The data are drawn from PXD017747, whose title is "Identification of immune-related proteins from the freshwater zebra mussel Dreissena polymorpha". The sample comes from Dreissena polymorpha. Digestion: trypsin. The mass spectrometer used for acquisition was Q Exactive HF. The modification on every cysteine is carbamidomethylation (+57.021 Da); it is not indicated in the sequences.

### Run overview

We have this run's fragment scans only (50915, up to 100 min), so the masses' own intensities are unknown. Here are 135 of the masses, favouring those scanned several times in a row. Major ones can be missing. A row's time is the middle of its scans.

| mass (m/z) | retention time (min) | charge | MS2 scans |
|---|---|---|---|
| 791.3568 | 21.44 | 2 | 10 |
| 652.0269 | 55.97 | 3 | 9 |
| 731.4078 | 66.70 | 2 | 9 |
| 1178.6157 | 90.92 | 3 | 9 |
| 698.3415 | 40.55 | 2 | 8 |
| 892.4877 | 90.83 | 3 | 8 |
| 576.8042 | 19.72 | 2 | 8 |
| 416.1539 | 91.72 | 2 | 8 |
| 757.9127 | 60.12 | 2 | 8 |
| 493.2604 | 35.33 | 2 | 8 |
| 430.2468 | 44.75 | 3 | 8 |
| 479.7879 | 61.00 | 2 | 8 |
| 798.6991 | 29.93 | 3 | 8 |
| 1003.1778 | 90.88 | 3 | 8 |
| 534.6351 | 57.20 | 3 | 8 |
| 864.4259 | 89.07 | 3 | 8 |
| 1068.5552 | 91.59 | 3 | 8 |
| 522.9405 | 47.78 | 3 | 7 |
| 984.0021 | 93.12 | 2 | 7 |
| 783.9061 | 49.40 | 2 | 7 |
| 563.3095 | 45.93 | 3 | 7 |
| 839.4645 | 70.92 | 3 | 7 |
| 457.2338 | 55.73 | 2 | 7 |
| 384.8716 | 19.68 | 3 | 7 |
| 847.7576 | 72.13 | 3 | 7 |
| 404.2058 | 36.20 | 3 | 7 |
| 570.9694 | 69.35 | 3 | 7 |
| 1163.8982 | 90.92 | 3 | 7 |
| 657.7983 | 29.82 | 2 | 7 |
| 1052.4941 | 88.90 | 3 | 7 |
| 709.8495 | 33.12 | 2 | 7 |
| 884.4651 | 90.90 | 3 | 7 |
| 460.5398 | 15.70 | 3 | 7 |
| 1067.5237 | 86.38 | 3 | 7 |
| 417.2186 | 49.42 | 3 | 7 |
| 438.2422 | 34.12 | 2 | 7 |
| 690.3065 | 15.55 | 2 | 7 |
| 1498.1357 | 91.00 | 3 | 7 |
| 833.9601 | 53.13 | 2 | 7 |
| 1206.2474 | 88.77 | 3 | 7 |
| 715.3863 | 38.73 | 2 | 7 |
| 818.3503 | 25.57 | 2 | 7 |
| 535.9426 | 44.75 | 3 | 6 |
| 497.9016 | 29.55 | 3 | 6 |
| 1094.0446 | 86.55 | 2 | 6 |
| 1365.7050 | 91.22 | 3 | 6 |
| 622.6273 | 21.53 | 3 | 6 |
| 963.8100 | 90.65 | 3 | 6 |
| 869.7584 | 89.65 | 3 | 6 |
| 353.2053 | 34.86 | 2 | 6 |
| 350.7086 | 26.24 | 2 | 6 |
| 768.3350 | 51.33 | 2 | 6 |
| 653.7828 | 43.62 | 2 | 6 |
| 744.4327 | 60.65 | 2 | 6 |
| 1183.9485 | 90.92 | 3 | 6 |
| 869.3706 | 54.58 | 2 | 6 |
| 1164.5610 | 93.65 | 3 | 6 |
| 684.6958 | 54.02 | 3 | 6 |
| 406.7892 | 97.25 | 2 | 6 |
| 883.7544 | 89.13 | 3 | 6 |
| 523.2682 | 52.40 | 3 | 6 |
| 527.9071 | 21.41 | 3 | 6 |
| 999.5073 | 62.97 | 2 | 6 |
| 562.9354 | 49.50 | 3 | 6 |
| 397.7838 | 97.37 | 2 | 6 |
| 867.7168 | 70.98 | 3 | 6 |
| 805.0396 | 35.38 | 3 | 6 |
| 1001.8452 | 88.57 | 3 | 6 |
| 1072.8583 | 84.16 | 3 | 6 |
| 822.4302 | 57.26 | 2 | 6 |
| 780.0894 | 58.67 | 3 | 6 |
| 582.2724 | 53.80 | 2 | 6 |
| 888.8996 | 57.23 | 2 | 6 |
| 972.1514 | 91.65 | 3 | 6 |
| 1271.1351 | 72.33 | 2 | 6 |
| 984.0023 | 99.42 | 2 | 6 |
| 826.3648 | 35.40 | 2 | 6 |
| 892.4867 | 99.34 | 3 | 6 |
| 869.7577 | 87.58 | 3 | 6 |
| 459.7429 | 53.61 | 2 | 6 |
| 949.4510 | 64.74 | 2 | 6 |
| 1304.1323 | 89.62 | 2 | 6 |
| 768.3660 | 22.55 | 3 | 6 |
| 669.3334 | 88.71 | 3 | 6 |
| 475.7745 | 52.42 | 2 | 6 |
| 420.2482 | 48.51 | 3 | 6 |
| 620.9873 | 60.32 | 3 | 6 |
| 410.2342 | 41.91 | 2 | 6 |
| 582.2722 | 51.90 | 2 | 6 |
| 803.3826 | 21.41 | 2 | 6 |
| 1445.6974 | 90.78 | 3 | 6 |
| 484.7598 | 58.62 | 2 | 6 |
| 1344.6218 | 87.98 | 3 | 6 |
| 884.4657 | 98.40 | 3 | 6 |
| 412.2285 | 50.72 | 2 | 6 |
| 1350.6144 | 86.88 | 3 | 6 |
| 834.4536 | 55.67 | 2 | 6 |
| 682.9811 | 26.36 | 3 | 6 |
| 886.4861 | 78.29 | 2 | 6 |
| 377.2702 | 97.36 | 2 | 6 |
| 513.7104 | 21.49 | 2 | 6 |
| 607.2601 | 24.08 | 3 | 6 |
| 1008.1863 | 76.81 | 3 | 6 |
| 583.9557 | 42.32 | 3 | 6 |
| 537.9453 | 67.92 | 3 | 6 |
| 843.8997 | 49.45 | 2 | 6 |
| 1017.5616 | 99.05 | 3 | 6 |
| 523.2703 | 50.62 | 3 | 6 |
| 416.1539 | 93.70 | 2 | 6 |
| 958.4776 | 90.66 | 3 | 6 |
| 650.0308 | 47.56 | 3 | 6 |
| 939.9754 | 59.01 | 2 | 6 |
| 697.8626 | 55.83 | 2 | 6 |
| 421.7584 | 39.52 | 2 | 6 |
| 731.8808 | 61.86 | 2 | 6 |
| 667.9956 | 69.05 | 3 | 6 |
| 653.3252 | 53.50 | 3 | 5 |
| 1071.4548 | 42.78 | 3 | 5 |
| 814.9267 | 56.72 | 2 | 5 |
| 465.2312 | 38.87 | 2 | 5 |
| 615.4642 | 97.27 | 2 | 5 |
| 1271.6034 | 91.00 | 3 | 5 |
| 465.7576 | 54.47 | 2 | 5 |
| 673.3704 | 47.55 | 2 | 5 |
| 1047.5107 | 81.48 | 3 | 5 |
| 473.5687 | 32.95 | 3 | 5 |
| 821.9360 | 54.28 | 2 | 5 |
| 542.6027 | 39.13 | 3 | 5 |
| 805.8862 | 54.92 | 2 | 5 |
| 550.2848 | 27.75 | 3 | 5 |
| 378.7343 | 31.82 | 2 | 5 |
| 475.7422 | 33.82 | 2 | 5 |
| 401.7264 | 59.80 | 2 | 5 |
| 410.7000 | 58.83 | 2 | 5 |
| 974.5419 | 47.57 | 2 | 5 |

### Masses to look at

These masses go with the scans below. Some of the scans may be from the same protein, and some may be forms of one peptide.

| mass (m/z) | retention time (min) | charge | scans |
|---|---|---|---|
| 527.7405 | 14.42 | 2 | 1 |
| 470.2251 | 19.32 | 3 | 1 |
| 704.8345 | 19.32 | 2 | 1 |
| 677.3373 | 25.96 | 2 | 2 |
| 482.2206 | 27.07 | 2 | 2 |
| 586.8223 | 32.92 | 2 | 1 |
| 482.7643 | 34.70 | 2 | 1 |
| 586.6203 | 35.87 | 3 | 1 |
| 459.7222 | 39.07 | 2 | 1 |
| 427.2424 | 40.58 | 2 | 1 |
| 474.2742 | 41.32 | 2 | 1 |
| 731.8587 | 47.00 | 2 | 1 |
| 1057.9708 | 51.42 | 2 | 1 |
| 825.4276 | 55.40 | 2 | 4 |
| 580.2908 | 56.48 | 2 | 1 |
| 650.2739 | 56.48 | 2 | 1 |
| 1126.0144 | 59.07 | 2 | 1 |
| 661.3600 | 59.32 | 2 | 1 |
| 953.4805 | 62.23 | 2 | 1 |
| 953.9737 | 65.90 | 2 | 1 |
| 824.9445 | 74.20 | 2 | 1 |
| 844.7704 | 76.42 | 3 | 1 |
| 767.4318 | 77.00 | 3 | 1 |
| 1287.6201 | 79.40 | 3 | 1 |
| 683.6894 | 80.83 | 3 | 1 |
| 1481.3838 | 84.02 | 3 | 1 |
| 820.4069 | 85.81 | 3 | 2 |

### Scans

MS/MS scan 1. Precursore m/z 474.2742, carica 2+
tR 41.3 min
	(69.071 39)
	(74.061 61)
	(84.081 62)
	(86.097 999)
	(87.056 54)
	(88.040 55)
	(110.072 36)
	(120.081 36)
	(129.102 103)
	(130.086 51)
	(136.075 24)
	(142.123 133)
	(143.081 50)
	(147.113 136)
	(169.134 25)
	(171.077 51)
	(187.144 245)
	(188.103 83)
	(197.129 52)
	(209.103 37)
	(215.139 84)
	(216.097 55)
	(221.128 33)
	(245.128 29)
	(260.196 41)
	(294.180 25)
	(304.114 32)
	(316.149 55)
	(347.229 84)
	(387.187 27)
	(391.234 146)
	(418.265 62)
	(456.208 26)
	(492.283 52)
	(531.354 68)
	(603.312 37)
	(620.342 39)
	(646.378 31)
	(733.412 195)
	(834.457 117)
Peptide call: ITSDIASLK
Confidence: 99%
Other possibilities: none in contention
From: a variant or close relative of Fibrinogen C-terminal domain-containing protein (DPMN_145215, A0A9D4F7Y5)
Peaks accounted for:
147.11,y1
260.20,y2
347.23,y3
418.27,y4
531.35,y5
646.38,y6
733.41,y7
834.46,y8
215.14,b2
129.10,y1-H2O
130.09,y1-NH3
197.13,b2-H2O
187.14,a2
304.11,int. TSD
316.15,int. SDI
387.19,int. SDIA
74.06,T immonium
84.08,K-NH3 immonium
86.10,L/I immonium
88.04,D immonium

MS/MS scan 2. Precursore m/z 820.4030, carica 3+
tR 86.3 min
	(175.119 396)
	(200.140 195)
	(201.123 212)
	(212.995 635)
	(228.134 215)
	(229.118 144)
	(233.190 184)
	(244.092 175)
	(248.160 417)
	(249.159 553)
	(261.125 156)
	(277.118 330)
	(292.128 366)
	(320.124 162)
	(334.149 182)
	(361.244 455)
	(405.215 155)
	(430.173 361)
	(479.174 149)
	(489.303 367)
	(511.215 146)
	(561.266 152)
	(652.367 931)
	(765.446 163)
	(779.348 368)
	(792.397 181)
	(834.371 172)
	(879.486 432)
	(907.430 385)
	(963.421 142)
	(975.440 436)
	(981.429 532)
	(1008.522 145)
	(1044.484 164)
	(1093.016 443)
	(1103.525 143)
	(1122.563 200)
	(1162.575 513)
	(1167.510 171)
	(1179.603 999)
Peptide call: AGFGDLSGEFWLGNENIYQLTK
Confidence: 99%
Other possibilities: none in contention
From: Fibrinogen C-terminal domain-containing protein (DPMN_145215, A0A9D4F7Y5)
Peaks accounted for:
248.16,y2
361.24,y3
489.30,y4
652.37,y5
765.45,y6
879.49,y7
1008.52,y8
1122.56,y9
1179.60,y10
561.27,b6
834.37,b9
981.43,b10
1167.51,b11
1162.58,y10-NH3
430.17,b5-H2O
963.42,b10-H2O
200.14,int. NI-CO
201.12,int. LS
228.13,int. NI
229.12,int. DL
244.09,int. NE
277.12,int. EF
292.13,int. YQ
320.12,int. FGD
405.22,int. IYQ

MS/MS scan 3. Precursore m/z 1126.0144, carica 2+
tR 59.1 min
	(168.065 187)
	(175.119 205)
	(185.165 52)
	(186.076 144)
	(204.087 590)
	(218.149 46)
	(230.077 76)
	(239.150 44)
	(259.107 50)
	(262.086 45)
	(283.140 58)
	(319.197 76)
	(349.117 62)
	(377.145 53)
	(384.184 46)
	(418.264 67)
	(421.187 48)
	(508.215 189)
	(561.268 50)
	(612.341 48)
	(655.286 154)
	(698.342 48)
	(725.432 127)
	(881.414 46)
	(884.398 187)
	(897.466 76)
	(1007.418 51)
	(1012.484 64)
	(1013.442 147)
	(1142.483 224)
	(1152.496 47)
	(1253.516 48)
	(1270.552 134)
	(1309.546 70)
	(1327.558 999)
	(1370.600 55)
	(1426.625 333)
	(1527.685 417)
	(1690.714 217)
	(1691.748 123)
Peptide call: VISNM[Oxidation]YTVGQEETQFSMDR
Confidence: 90%
Other possibilities: none in contention
From: Uncharacterized protein (DPMN_001002, A0A9D4MJ36)
Peaks accounted for:
175.12,y1
421.19,y3
508.22,y4
655.29,y5
884.40,y7
1013.44,y8
1142.48,y9
1270.55,y10
1327.56,y11
1426.63,y12
1527.69,y13
1690.71,y14
561.27,b5
1253.52,y10-NH3
1309.55,y11-H2O
185.17,a2
262.09,int. NM[Oxidation]
349.12,int. SNM[Oxidation]

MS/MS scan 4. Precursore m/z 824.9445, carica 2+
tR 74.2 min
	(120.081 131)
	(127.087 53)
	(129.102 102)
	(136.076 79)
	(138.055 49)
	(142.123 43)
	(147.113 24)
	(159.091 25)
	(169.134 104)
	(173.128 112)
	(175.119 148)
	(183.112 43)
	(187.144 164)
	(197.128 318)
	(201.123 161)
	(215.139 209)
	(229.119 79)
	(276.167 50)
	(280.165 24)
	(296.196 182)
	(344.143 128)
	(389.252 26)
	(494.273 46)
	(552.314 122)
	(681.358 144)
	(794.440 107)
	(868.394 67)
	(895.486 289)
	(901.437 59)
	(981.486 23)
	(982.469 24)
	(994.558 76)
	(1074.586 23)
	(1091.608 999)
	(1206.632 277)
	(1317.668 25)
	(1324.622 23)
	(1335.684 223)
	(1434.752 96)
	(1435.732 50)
Peptide call: LTVEDPVTIEYITR
Confidence: 99%
Other possibilities: none in contention
From: Proteasome subunit alpha type (DPMN_070505, A0A9D3Z5F4)
Peaks accounted for:
175.12,y1
276.17,y2
389.25,y3
552.31,y4
681.36,y5
794.44,y6
895.49,y7
994.56,y8
1091.61,y9
1206.63,y10
1335.68,y11
1434.75,y12
215.14,b2
1074.59,y9-NH3
1317.67,y11-H2O
197.13,b2-H2O
296.20,b3-H2O
187.14,a2
173.13,int. TV-CO
183.11,int. TV-H2O
201.12,int. TV
229.12,int. VE
344.14,int. VED
136.08,Y immonium

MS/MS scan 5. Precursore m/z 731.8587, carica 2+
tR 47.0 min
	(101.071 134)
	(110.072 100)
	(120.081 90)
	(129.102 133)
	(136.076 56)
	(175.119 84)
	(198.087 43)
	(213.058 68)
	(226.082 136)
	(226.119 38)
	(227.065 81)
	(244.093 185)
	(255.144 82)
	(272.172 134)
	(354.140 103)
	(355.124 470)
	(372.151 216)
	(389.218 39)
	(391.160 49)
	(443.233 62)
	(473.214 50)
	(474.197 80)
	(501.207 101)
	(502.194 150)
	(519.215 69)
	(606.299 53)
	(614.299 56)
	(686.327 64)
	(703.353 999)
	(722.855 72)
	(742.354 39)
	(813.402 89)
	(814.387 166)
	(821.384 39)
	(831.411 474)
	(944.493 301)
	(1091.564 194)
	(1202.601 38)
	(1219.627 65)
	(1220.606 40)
Peptide call: QDQFIQPYGNPR
Confidence: 99%
Other possibilities: none in contention
From: protein-tyrosine-phosphatase (DPMN_144860, A0A9D4IWY6)
Peaks accounted for:
175.12,y1
272.17,y2
443.23,y4
606.30,y5
703.35,y6
831.41,y7
944.49,y8
1091.56,y9
1219.63,y10
244.09,b2
372.15,b3
519.22,b4
255.14,y2-NH3
686.33,y6-NH3
814.39,y7-NH3
1202.60,y10-NH3
226.08,b2-H2O
227.07,b2-NH3
354.14,b3-H2O
355.12,b3-NH3
501.21,b4-H2O
502.19,b4-NH3
614.30,b5-H2O
742.35,b6-H2O
101.07,a1
722.86,parent-H2O++
226.12,int. QP
389.22,int. QFI
391.16,int. DQF
120.08,F immonium
136.08,Y immonium

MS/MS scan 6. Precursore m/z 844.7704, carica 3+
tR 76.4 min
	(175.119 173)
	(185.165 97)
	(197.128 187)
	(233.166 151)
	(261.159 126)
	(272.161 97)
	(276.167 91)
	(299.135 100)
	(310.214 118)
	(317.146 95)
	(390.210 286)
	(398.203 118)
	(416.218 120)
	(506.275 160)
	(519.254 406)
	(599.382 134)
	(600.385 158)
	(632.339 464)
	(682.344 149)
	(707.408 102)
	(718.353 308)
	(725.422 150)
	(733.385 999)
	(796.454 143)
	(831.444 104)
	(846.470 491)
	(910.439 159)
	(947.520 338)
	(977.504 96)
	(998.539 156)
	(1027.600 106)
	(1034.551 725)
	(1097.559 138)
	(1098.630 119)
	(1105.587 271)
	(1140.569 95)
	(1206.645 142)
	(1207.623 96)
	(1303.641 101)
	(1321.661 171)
Peptide call: IECQSHKLTVEDPVTIEYITR via the M+1 peak
Confidence: 55%
Other possibilities: none in contention
From: Proteasome subunit alpha type (DPMN_070505, A0A9D3Z5F4), if the peptide is right
Peaks accounted for:
175.12,y1
276.17,y2
1206.65,y10
1097.56,b9

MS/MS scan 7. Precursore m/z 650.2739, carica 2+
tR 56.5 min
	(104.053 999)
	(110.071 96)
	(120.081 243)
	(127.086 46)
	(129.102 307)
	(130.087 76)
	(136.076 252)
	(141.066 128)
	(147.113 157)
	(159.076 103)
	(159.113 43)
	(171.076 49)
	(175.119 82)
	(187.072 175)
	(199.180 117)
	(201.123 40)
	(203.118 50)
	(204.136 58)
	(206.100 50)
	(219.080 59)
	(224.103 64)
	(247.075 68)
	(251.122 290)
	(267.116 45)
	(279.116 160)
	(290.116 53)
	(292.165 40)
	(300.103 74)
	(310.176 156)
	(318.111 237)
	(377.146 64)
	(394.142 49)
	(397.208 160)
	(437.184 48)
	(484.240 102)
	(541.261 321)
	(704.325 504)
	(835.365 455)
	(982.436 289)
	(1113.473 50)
Peptide call: ADMFMYGSSYK
Confidence: 99%
Other possibilities: none in contention
From: Counting factor associated protein D (DPMN_137614, A0A9D4JHU1)
Peaks accounted for:
147.11,y1
310.18,y2
397.21,y3
484.24,y4
541.26,y5
704.33,y6
835.37,y7
982.44,y8
1113.47,y9
187.07,b2
318.11,b3
129.10,y1-H2O
130.09,y1-NH3
292.17,y2-H2O
300.10,b3-H2O
159.08,a2
290.12,a3
219.08,int. DM-CO
247.08,int. DM
251.12,int. MF-CO
279.12,int. MF
394.14,int. DMF
104.05,M immonium
120.08,F immonium
136.08,Y immonium

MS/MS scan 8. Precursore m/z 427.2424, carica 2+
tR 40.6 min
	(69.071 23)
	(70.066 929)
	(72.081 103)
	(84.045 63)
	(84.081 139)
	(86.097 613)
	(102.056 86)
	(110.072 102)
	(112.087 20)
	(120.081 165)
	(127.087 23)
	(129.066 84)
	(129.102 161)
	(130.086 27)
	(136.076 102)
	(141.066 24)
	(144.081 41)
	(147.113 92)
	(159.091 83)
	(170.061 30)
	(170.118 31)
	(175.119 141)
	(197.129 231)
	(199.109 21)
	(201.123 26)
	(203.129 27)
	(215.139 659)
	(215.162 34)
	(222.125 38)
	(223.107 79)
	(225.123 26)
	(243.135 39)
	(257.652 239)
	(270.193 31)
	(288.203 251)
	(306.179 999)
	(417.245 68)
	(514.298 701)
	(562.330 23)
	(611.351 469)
Peptide call: EIPPELR
Confidence: 80%
Other possibilities: none in contention
From: Uncharacterized protein (DPMN_001002, A0A9D4MJ36), if the peptide is right
Peaks accounted for:
175.12,y1
288.20,y2
417.25,y3
514.30,y4
257.65,y4++
611.35,y5
306.18,y5++
243.14,b2
270.19,y2-H2O
225.12,b2-H2O
102.06,a1
215.14,a2
70.07,P immonium
84.05,E-H2O immonium
86.10,L/I immonium
112.09,R-NH3 immonium

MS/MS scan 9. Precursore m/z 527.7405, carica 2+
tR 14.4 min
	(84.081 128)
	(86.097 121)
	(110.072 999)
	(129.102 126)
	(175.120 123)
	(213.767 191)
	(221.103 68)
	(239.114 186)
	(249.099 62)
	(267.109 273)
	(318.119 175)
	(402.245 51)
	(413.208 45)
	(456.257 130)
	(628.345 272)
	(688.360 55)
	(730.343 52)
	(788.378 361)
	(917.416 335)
Peptide call: HECPENLR
Confidence: 99%
Other possibilities: none in contention
From: 3'(2'),5'-bisphosphate nucleotidase 1 (DPMN_095402, A0A9D4L9D6)
Peaks accounted for:
175.12,y1
402.25,y3
628.35,y5
788.38,y6
917.42,y7
267.11,b2
249.10,b2-H2O
318.12,b5-H2O++
239.11,a2
86.10,L/I immonium
110.07,H immonium

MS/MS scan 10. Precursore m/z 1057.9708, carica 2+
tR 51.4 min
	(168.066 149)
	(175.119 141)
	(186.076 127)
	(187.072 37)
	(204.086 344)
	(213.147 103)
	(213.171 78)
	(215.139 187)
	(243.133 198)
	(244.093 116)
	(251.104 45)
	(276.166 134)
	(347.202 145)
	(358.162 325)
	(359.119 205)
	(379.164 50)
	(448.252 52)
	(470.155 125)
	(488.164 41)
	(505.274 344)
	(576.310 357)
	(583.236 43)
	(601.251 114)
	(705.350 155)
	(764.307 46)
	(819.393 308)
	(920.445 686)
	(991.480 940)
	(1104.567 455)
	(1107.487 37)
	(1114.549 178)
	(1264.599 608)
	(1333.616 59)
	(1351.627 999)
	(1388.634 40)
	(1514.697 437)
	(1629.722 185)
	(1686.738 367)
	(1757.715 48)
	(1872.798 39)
Peptide call: LEDAGDYSCLATNEAGTATR
Confidence: 99%
Other possibilities: none in contention
From: protein-tyrosine-phosphatase (DPMN_144860, A0A9D4IWY6)
Peaks accounted for:
175.12,y1
276.17,y2
347.20,y3
448.25,y4
505.27,y5
576.31,y6
705.35,y7
819.39,y8
920.45,y9
991.48,y10
1104.57,y11
1264.60,y12
1351.63,y13
1514.70,y14
1629.72,y15
1686.74,y16
1872.80,y18
243.13,b2
358.16,b3
601.25,b6
764.31,b7
1333.62,y13-H2O
583.24,b6-H2O
215.14,a2
187.07,int. DA
244.09,int. NE
251.10,int. YS
359.12,int. DAGD

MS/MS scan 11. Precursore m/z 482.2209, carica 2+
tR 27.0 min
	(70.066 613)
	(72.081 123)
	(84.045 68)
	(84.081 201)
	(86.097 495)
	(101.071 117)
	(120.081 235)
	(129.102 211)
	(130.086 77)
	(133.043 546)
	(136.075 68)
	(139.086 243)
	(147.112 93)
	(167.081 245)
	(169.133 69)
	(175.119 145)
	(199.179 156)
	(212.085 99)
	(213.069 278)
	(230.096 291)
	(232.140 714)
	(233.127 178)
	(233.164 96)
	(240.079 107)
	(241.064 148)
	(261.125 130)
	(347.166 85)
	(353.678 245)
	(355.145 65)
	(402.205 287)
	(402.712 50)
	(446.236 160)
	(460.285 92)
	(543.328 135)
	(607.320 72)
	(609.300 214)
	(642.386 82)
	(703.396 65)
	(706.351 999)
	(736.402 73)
Peptide call: CPPYVDGR
Confidence: 99%
Other possibilities: none in contention
From: Uncharacterized protein (DPMN_027814, A0A9D4LU82)
Peaks accounted for:
175.12,y1
232.14,y2
347.17,y3
446.24,y4
609.30,y5
706.35,y6
353.68,y6++
402.21,y7++
355.15,b3
240.08,b2-H2O
133.04,a1
230.10,a2
233.13,int. PY-CO
261.13,int. PY
70.07,P immonium
72.08,V immonium
136.08,Y immonium

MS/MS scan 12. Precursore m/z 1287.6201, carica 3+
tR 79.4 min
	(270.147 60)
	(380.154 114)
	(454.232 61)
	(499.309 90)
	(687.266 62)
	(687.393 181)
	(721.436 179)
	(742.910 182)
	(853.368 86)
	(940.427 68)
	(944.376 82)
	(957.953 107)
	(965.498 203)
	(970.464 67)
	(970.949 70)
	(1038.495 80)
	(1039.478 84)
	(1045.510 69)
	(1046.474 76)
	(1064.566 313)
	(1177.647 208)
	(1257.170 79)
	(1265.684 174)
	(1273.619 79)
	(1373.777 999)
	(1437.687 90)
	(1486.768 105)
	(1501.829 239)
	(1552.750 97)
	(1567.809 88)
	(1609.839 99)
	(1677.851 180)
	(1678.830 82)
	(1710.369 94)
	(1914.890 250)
Peptide call: not identified

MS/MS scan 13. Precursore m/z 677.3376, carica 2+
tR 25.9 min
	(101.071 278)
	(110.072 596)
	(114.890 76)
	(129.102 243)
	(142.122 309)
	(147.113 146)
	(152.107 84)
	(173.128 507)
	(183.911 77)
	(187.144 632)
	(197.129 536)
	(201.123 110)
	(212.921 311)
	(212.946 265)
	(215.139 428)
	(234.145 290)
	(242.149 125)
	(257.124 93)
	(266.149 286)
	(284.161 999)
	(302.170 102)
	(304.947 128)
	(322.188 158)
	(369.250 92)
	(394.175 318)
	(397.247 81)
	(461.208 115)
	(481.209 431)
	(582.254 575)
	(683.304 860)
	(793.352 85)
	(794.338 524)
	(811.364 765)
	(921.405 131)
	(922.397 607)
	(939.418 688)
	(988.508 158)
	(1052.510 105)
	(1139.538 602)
Peptide call: not identified

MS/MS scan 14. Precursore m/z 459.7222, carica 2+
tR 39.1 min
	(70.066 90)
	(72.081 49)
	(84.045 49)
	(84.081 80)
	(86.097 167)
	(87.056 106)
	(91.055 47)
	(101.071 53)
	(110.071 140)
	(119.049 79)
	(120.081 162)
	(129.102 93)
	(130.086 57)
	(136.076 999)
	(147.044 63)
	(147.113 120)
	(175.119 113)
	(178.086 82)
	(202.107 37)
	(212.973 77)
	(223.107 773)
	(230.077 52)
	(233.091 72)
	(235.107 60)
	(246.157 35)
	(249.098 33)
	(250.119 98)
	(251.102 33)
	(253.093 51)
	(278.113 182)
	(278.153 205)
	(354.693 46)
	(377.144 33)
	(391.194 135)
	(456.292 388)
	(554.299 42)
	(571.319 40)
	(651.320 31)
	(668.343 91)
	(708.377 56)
Peptide call: SYNYIMK
Confidence: 98%
Other possibilities: none in contention
From: Counting factor associated protein D (DPMN_137614, A0A9D4JHU1)
Peaks accounted for:
147.11,y1
278.15,y2
554.30,y4
668.34,y5
251.10,b2
129.10,y1-H2O
130.09,y1-NH3
651.32,y5-NH3
233.09,b2-H2O
223.11,a2
250.12,int. YN-CO
278.11,int. YN
391.19,int. NYI
84.08,K-NH3 immonium
86.10,L/I immonium
87.06,N immonium
136.08,Y immonium

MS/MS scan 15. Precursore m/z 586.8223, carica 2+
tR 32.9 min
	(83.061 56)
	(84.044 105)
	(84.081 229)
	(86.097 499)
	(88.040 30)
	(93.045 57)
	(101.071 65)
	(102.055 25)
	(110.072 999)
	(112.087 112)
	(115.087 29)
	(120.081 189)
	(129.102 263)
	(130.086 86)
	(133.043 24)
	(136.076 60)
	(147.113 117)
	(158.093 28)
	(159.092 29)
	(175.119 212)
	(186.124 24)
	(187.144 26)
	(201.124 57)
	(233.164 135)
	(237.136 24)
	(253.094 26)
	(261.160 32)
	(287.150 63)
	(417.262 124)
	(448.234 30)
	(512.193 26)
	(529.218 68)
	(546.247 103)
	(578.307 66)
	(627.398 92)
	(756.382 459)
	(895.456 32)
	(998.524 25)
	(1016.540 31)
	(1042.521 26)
Peptide call: IFRPLPCNR
Confidence: 95%
Other possibilities: none in contention
From: Cystatin domain-containing protein (DPMN_051147, A0A9D4CHD3)
Peaks accounted for:
175.12,y1
546.25,y4
756.38,y6
261.16,b2
417.26,b3
627.40,b5
998.52,b8
158.09,y1-NH3
529.22,y4-NH3
895.46,y7-NH3
448.23,y7-NH3++
1042.52,y8-NH3
233.16,a2
578.31,parent-NH3++
86.10,L/I immonium
112.09,R-NH3 immonium
120.08,F immonium
133.04,C(cam) immonium

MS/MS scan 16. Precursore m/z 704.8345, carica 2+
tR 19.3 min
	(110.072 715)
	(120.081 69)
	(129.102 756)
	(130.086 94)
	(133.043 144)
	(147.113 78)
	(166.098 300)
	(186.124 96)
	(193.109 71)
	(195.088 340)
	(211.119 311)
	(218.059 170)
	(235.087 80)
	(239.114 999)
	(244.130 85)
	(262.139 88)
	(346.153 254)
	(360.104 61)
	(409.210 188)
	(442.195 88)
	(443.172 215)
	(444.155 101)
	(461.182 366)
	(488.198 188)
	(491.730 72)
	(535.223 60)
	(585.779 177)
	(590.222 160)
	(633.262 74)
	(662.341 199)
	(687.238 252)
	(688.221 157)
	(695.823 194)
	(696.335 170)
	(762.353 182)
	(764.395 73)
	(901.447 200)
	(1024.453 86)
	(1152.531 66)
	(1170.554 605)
Peptide call: HTPGDHGAQVFDK
Confidence: 99%
Other possibilities: none in contention
From: Counting factor associated protein D (DPMN_137614, A0A9D4JHU1)
Peaks accounted for:
147.11,y1
262.14,y2
409.21,y3
764.40,y7
901.45,y8
1170.55,y11
585.78,y11++
239.11,b2
129.10,y1-H2O
130.09,y1-NH3
244.13,y2-H2O
442.20,b9-H2O++
491.73,b10-H2O++
211.12,a2
695.82,parent-H2O++
195.09,int. HG
535.22,int. PGDHGA
110.07,H immonium
120.08,F immonium

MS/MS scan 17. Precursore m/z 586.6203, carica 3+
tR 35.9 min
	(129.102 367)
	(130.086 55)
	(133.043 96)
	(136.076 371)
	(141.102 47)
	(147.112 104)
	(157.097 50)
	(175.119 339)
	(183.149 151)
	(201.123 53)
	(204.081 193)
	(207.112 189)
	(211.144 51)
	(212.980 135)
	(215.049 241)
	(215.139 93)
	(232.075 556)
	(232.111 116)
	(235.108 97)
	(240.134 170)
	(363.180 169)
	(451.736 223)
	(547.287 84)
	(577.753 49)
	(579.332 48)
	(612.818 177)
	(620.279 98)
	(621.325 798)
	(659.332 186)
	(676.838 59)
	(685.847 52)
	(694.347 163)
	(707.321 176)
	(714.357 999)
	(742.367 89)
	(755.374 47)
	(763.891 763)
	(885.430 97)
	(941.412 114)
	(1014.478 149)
Peptide call: ACVGEPIESRPCLNR
Confidence: 99%
Other possibilities: none in contention
From: protein-tyrosine-phosphatase (DPMN_144860, A0A9D4IWY6)
Peaks accounted for:
175.12,y1
659.33,y5
451.74,y7++
621.33,y10++
685.85,y11++
714.36,y12++
763.89,y13++
232.08,b2
885.43,y7-NH3
1014.48,y8-NH3
676.84,y11-H2O++
755.37,y13-NH3++
204.08,a2
129.10,int. VG-CO
157.10,int. VG
183.15,int. PI-CO
211.14,int. PI
133.04,C(cam) immonium

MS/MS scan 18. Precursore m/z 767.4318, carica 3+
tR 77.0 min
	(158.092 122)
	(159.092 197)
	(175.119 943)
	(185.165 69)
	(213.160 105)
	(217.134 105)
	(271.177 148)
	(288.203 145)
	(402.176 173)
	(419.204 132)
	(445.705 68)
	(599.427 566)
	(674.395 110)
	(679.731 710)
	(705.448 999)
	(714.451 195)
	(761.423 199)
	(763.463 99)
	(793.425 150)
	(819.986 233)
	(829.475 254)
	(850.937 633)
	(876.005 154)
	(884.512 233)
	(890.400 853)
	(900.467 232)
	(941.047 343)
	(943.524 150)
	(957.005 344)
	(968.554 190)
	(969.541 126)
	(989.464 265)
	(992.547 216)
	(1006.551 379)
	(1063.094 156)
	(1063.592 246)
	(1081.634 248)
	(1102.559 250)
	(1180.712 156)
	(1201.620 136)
Peptide call: FDRLENDVLVIRDDVLVIR via the M+1 peak
Confidence: 99%
Other possibilities: none in contention
From: Fibrinogen C-terminal domain-containing protein (DPMN_145215, A0A9D4F7Y5)
Peaks accounted for:
175.12,y1
288.20,y2
599.43,y5
714.45,y6
829.48,y7
705.45,y12++
819.99,y14++
884.51,y15++
941.05,y16++
679.73,y17+++
419.20,b3
890.40,b7
445.71,b7++
989.46,b8
1102.56,b9
1201.62,b10
793.43,b13++
850.94,b14++
900.47,b15++
957.01,b16++
1006.55,b17++
1063.09,b18++
158.09,y1-NH3
271.18,y2-NH3
968.55,y8-NH3
1081.63,y9-NH3
1180.71,y10-NH3
876.01,y15-NH3++
402.18,b3-NH3
761.42,parent-NH3+++
185.17,int. VL-CO
213.16,int. VL
1063.59,b18++ iso1

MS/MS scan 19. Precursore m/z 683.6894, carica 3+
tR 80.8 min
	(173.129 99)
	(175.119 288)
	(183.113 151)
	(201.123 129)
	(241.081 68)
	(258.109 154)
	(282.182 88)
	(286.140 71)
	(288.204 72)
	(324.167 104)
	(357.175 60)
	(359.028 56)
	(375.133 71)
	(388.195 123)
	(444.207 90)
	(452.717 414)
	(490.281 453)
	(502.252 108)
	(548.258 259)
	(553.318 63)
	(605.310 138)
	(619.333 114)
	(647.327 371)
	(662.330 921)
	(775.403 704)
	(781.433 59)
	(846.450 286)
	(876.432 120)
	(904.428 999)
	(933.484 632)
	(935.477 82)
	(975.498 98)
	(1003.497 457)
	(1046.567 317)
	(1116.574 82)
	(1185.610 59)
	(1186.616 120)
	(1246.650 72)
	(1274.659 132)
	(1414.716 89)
Peptide call: RNYNVQEVLSALGDMAIR
Confidence: 99%
Other possibilities: none in contention
From: Uncharacterized protein (DPMN_001002, A0A9D4MJ36)
Peaks accounted for:
175.12,y1
288.20,y2
490.28,y4
605.31,y5
662.33,y6
846.45,y8
933.48,y9
1046.57,y10
548.26,b4
647.33,b5
324.17,b5++
388.20,b6++
904.43,b7
452.72,b7++
1003.50,b8
502.25,b8++
1116.57,b9
1274.66,b11
444.21,b7-NH3++
1185.61,b10-H2O
619.33,a5
876.43,a7
975.50,a8
1246.65,a11
258.11,int. QE
286.14,int. LGD
357.18,int. VQE
375.13,int. GDMA
Likely also present: VTVADFPMYELLDQHIR, charge 3, m/z 683.01; its peaks: b2 201.12, y4 553.32, y6 781.43, y9 1186.62, y11 1414.72

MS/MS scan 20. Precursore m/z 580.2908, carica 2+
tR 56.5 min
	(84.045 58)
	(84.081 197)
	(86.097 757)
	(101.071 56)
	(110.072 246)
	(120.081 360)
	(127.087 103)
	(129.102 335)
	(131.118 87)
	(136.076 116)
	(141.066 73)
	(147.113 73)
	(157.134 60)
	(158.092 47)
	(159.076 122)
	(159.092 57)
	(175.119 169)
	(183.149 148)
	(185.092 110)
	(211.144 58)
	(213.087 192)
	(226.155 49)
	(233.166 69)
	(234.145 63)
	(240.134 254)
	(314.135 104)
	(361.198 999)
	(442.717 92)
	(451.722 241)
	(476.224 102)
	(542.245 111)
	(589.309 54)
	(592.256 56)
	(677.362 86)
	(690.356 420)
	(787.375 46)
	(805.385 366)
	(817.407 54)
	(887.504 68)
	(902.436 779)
Peptide call: ASVPDTIDWR
Confidence: 99%
Other possibilities: none in contention
From: Counting factor associated protein D (DPMN_137614, A0A9D4JHU1)
Peaks accounted for:
175.12,y1
361.20,y2
476.22,y3
589.31,y4
690.36,y5
805.39,y6
902.44,y7
451.72,y7++
159.08,b2
158.09,y1-NH3
787.38,y6-H2O
442.72,y7-H2O++
141.07,b2-H2O
240.13,b3-H2O
185.09,int. PD-CO
213.09,int. PD
314.14,int. PDT
542.25,int. PDTID
86.10,L/I immonium
159.09,W immonium

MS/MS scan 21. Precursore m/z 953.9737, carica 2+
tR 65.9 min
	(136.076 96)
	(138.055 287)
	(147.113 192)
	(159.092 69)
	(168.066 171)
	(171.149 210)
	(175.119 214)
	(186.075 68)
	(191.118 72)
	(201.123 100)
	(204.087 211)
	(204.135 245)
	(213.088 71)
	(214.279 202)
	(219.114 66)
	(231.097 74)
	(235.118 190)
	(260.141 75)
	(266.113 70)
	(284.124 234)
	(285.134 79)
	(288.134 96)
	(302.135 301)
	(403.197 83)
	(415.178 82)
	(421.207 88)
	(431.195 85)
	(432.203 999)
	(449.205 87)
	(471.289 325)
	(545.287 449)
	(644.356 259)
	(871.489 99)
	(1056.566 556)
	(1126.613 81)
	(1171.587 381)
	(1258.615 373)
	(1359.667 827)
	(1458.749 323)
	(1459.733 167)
Peptide call: ETAFVTSN[Deamidated]GQNIVLPCR
Confidence: 99%
Other possibilities: none in contention
From: protein-tyrosine-phosphatase (DPMN_144860, A0A9D4IWY6)
Peaks accounted for:
175.12,y1
432.20,y3
545.29,y4
644.36,y5
871.49,y7
1056.57,y9
1171.59,y10
1258.62,y11
1359.67,y12
1458.75,y13
231.10,b2
302.14,b3
449.21,b4
415.18,y3-NH3
213.09,b2-H2O
284.12,b3-H2O
431.20,b4-H2O
421.21,a4
191.12,int. AF-CO
201.12,int. VT
219.11,int. AF

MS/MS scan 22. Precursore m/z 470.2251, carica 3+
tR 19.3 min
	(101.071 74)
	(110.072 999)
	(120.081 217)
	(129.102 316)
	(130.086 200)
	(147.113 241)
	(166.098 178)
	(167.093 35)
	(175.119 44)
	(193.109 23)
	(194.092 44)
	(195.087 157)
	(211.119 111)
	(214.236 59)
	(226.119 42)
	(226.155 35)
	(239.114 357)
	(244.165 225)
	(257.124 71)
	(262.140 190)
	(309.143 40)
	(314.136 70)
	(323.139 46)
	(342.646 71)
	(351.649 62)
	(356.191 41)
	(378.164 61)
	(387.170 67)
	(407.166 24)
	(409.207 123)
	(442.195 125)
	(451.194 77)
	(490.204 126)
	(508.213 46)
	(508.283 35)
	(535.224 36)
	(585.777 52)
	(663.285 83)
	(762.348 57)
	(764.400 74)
The same neutral mass as scan 16, in a different charge state and at about the same time. Shared peaks include that scan's b2, y1, y2, y3, y7 and y11++.
Peptide call: HTPGDHGAQVFDK
Confidence: 99%
Other possibilities: none in contention
From: Counting factor associated protein D (DPMN_137614, A0A9D4JHU1)
Peaks accounted for:
147.11,y1
262.14,y2
409.21,y3
508.28,y4
764.40,y7
585.78,y11++
239.11,b2
508.21,b5
323.14,b6++
351.65,b7++
387.17,b8++
451.19,b9++
129.10,y1-H2O
130.09,y1-NH3
490.20,b5-H2O
314.14,b6-H2O++
342.65,b7-H2O++
378.16,b8-H2O++
442.20,b9-H2O++
211.12,a2
167.09,int. HG-CO
195.09,int. HG
257.12,int. GAQ
356.19,int. GAQV
407.17,int. PGDH
535.22,int. PGDHGA
101.07,Q immonium
110.07,H immonium
120.08,F immonium

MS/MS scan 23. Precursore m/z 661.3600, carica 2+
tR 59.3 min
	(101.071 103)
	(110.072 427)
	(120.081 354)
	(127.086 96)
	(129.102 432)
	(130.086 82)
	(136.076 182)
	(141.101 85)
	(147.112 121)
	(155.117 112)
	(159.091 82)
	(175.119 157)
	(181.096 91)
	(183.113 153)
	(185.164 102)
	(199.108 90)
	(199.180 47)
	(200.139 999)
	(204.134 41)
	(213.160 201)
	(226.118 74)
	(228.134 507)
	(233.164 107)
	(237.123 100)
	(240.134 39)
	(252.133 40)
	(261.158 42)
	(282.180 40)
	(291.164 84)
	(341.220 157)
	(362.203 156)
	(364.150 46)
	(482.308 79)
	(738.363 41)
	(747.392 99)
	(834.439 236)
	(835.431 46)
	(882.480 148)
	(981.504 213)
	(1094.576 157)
Peptide call: NILFSGTNIASGK
Confidence: 99%
Other possibilities: none in contention
From: P-type Ca(2+) transporter (DPMN_011761, A0A9D4N6R8)
Peaks accounted for:
147.11,y1
204.13,y2
291.16,y3
362.20,y4
747.39,y8
834.44,y9
981.50,y10
1094.58,y11
228.13,b2
341.22,b3
129.10,y1-H2O
130.09,y1-NH3
200.14,a2
233.16,int. LF-CO
261.16,int. LF
120.08,F immonium

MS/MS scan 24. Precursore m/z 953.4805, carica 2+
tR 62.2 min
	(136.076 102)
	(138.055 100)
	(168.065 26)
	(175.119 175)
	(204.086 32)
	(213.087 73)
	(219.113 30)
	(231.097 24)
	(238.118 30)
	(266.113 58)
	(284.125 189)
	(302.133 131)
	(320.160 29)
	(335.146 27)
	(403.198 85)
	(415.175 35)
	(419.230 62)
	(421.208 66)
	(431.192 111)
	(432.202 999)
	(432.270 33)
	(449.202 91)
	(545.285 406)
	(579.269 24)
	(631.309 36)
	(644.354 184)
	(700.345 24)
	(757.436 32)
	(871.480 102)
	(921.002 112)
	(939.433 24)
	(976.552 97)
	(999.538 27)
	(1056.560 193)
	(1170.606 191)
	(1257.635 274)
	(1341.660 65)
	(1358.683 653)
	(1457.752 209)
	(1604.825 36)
Against scan 21, this peptide measures about 0.99 Da lighter. Recurring here: that scan's b3, b4, y1, y3, y4, y5, y7 and y9. Shifted by that mass: scan 21's y10 to 1170.61, y11 to 1257.64, y12 to 1358.68, y13 to 1457.75.
Peptide call: ETAFVTSNGQNIVLPCR
Confidence: 99%
Other possibilities: none in contention
From: protein-tyrosine-phosphatase (DPMN_144860, A0A9D4IWY6)
Peaks accounted for:
175.12,y1
335.15,y2
432.20,y3
545.29,y4
644.35,y5
757.44,y6
871.48,y7
999.54,y8
1056.56,y9
1170.61,y10
1257.64,y11
1358.68,y12
1457.75,y13
1604.83,y14
231.10,b2
302.13,b3
449.20,b4
415.18,y3-NH3
1341.66,y12-NH3
213.09,b2-H2O
284.13,b3-H2O
431.19,b4-H2O
631.31,b6-H2O
421.21,a4
219.11,int. AF
320.16,int. TAF
419.23,int. TAFV

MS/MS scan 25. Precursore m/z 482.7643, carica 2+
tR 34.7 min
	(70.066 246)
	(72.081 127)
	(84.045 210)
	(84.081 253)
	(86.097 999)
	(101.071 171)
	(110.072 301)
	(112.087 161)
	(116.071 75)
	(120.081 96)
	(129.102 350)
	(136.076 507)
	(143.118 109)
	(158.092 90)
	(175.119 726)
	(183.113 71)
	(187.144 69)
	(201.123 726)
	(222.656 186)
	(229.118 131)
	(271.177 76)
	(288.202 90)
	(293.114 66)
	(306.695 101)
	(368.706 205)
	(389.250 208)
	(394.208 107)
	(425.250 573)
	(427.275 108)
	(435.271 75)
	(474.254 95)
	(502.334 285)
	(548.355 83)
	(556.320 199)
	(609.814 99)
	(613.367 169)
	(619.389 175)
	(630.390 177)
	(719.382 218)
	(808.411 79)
Peptide call: unidentified

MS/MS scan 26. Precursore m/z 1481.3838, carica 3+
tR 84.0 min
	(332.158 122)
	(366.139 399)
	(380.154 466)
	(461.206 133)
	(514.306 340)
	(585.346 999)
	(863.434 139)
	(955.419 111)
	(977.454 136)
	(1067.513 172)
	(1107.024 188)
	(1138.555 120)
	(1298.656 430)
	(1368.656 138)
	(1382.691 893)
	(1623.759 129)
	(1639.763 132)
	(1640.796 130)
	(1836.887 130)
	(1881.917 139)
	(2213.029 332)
Peptide call: VMDQPPTWGN[Deamidated]VYSVQGNLQLPYAEIQEPFAGFYDAPNKR via the M+1 peak
Confidence: 35%
Other possibilities: VMDQPPTWGNVYSVQGN[Deamidated]LQLPYAEIQEPFAGFYDAPNKR via the M+1 peak [30%]; VMDQPPTWGNVYSVQGNLQLPYAEIQEPFAGFYDAPNKR via the M+2 peak [10%]; VMDQPPTWGNVYSVQGNLQ[Deamidated]LPYAEIQEPFAGFYDAPNKR via the M+1 peak [10%]
The extra dalton could be deamidation or an isotope peak.
From: Counting factor associated protein D (DPMN_137614, A0A9D4JHU1), if the peptide is right
Peaks accounted for (best match):
514.31,y4
585.35,y5
863.43,y7
1067.51,y9
1138.56,y10
1382.69,y12
1639.76,y14
1881.92,y16
2213.03,y19
1107.02,y19++
1836.89,y32++
955.42,b8
332.16,int. PYA

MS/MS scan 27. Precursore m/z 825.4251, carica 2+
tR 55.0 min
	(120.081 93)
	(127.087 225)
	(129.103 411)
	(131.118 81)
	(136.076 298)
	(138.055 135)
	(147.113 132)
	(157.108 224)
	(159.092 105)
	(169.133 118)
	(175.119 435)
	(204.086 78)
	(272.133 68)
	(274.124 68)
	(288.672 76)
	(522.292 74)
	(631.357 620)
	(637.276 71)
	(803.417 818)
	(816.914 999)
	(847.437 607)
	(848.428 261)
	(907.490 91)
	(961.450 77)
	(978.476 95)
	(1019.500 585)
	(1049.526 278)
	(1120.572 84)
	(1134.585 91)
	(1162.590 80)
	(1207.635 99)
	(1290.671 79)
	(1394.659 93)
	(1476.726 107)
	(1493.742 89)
Peptide call: RVIFDTDMALQANR
Confidence: 99%
Other possibilities: none in contention
From: Uncharacterized protein (DPMN_001002, A0A9D4MJ36)
Peaks accounted for:
175.12,y1
803.42,y7
1019.50,y9
1394.66,y12
1493.74,y13
631.36,b5
847.44,b7
978.48,b8
1049.53,b9
1162.59,b10
1290.67,b11
157.11,y1-H2O
272.13,y2-NH3
1476.73,y13-NH3
961.45,b8-NH3
816.91,parent-NH3++
120.08,F immonium

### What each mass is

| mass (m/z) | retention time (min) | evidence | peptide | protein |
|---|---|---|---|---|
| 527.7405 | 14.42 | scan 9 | HECPENLR | 3'(2'),5'-bisphosphate nucleotidase 1 (A0A9D4L9D6) |
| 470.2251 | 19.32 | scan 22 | HTPGDHGAQVFDK | Counting factor associated protein D (A0A9D4JHU1) |
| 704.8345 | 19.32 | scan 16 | HTPGDHGAQVFDK | Counting factor associated protein D (A0A9D4JHU1) |
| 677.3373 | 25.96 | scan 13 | unknown | - |
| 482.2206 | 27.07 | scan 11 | CPPYVDGR | Uncharacterized protein (A0A9D4LU82) |
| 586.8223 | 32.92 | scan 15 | IFRPLPCNR | Cystatin domain-containing protein (A0A9D4CHD3) |
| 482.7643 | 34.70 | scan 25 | unknown | - |
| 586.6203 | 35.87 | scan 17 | ACVGEPIESRPCLNR | protein-tyrosine-phosphatase (A0A9D4IWY6) |
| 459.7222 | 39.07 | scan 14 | SYNYIMK | Counting factor associated protein D (A0A9D4JHU1) |
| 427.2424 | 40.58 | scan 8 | EIPPELR (uncertain) | Uncharacterized protein (A0A9D4MJ36), if the peptide is right |
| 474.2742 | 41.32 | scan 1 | ITSDIASLK | a variant or close relative of Fibrinogen C-terminal domain-containing protein (A0A9D4F7Y5) |
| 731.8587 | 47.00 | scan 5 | QDQFIQPYGNPR | protein-tyrosine-phosphatase (A0A9D4IWY6) |
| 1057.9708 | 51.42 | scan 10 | LEDAGDYSCLATNEAGTATR | protein-tyrosine-phosphatase (A0A9D4IWY6) |
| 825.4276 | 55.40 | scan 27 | RVIFDTDMALQANR | Uncharacterized protein (A0A9D4MJ36) |
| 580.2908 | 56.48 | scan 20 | ASVPDTIDWR | Counting factor associated protein D (A0A9D4JHU1) |
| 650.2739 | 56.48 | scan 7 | ADMFMYGSSYK | Counting factor associated protein D (A0A9D4JHU1) |
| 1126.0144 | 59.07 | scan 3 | VISNM[Oxidation]YTVGQEETQFSMDR | Uncharacterized protein (A0A9D4MJ36) |
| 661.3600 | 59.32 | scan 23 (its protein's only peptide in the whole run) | NILFSGTNIASGK | P-type Ca(2+) transporter (A0A9D4N6R8) (rests on one peptide) |
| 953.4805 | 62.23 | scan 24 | ETAFVTSNGQNIVLPCR | protein-tyrosine-phosphatase (A0A9D4IWY6) |
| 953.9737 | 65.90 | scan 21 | ETAFVTSN[Deamidated]GQNIVLPCR | protein-tyrosine-phosphatase (A0A9D4IWY6) |
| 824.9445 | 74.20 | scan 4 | LTVEDPVTIEYITR | Proteasome subunit alpha type (A0A9D3Z5F4) |
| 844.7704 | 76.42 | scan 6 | IECQSHKLTVEDPVTIEYITR via the M+1 peak (uncertain) | Proteasome subunit alpha type (A0A9D3Z5F4), if the peptide is right |
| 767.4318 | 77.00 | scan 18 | FDRLENDVLVIRDDVLVIR via the M+1 peak | Fibrinogen C-terminal domain-containing protein (A0A9D4F7Y5) |
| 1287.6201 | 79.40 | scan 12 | unknown | - |
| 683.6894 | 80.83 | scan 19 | RNYNVQEVLSALGDMAIR | Uncharacterized protein (A0A9D4MJ36) |
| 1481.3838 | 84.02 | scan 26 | VMDQPPTWGN[Deamidated]VYSVQGNLQLPYAEIQEPFAGFYDAPNKR via the M+1 peak (only a guess) | Counting factor associated protein D (A0A9D4JHU1), if the peptide is right |
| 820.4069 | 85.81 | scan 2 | AGFGDLSGEFWLGNENIYQLTK | Fibrinogen C-terminal domain-containing protein (A0A9D4F7Y5) |

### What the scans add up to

- Scans 1, 2 and 18: 3 peptides of Fibrinogen C-terminal domain-containing protein (DPMN_145215, A0A9D4F7Y5) or of its close relatives.
- Scans 3, 19 and 27: 3 peptides of Uncharacterized protein (DPMN_001002, A0A9D4MJ36). These scans cover residues 166-184, 201-218 and 232-245 of its 319 residues. Scan 8 may belong here too.
- Scans 5, 10, 17, 21 and 24: 4 peptides of protein-tyrosine-phosphatase (DPMN_144860, A0A9D4IWY6). These scans cover residues 40-51, 159-178, 285-301 and 764-778 of its 1910 residues.
- Scans 7, 14, 16, 20 and 22: 4 peptides of Counting factor associated protein D (DPMN_137614, A0A9D4JHU1). These scans cover residues 84-94, 314-326, 332-341 and 406-412 of its 553 residues. Scan 26 may belong here too.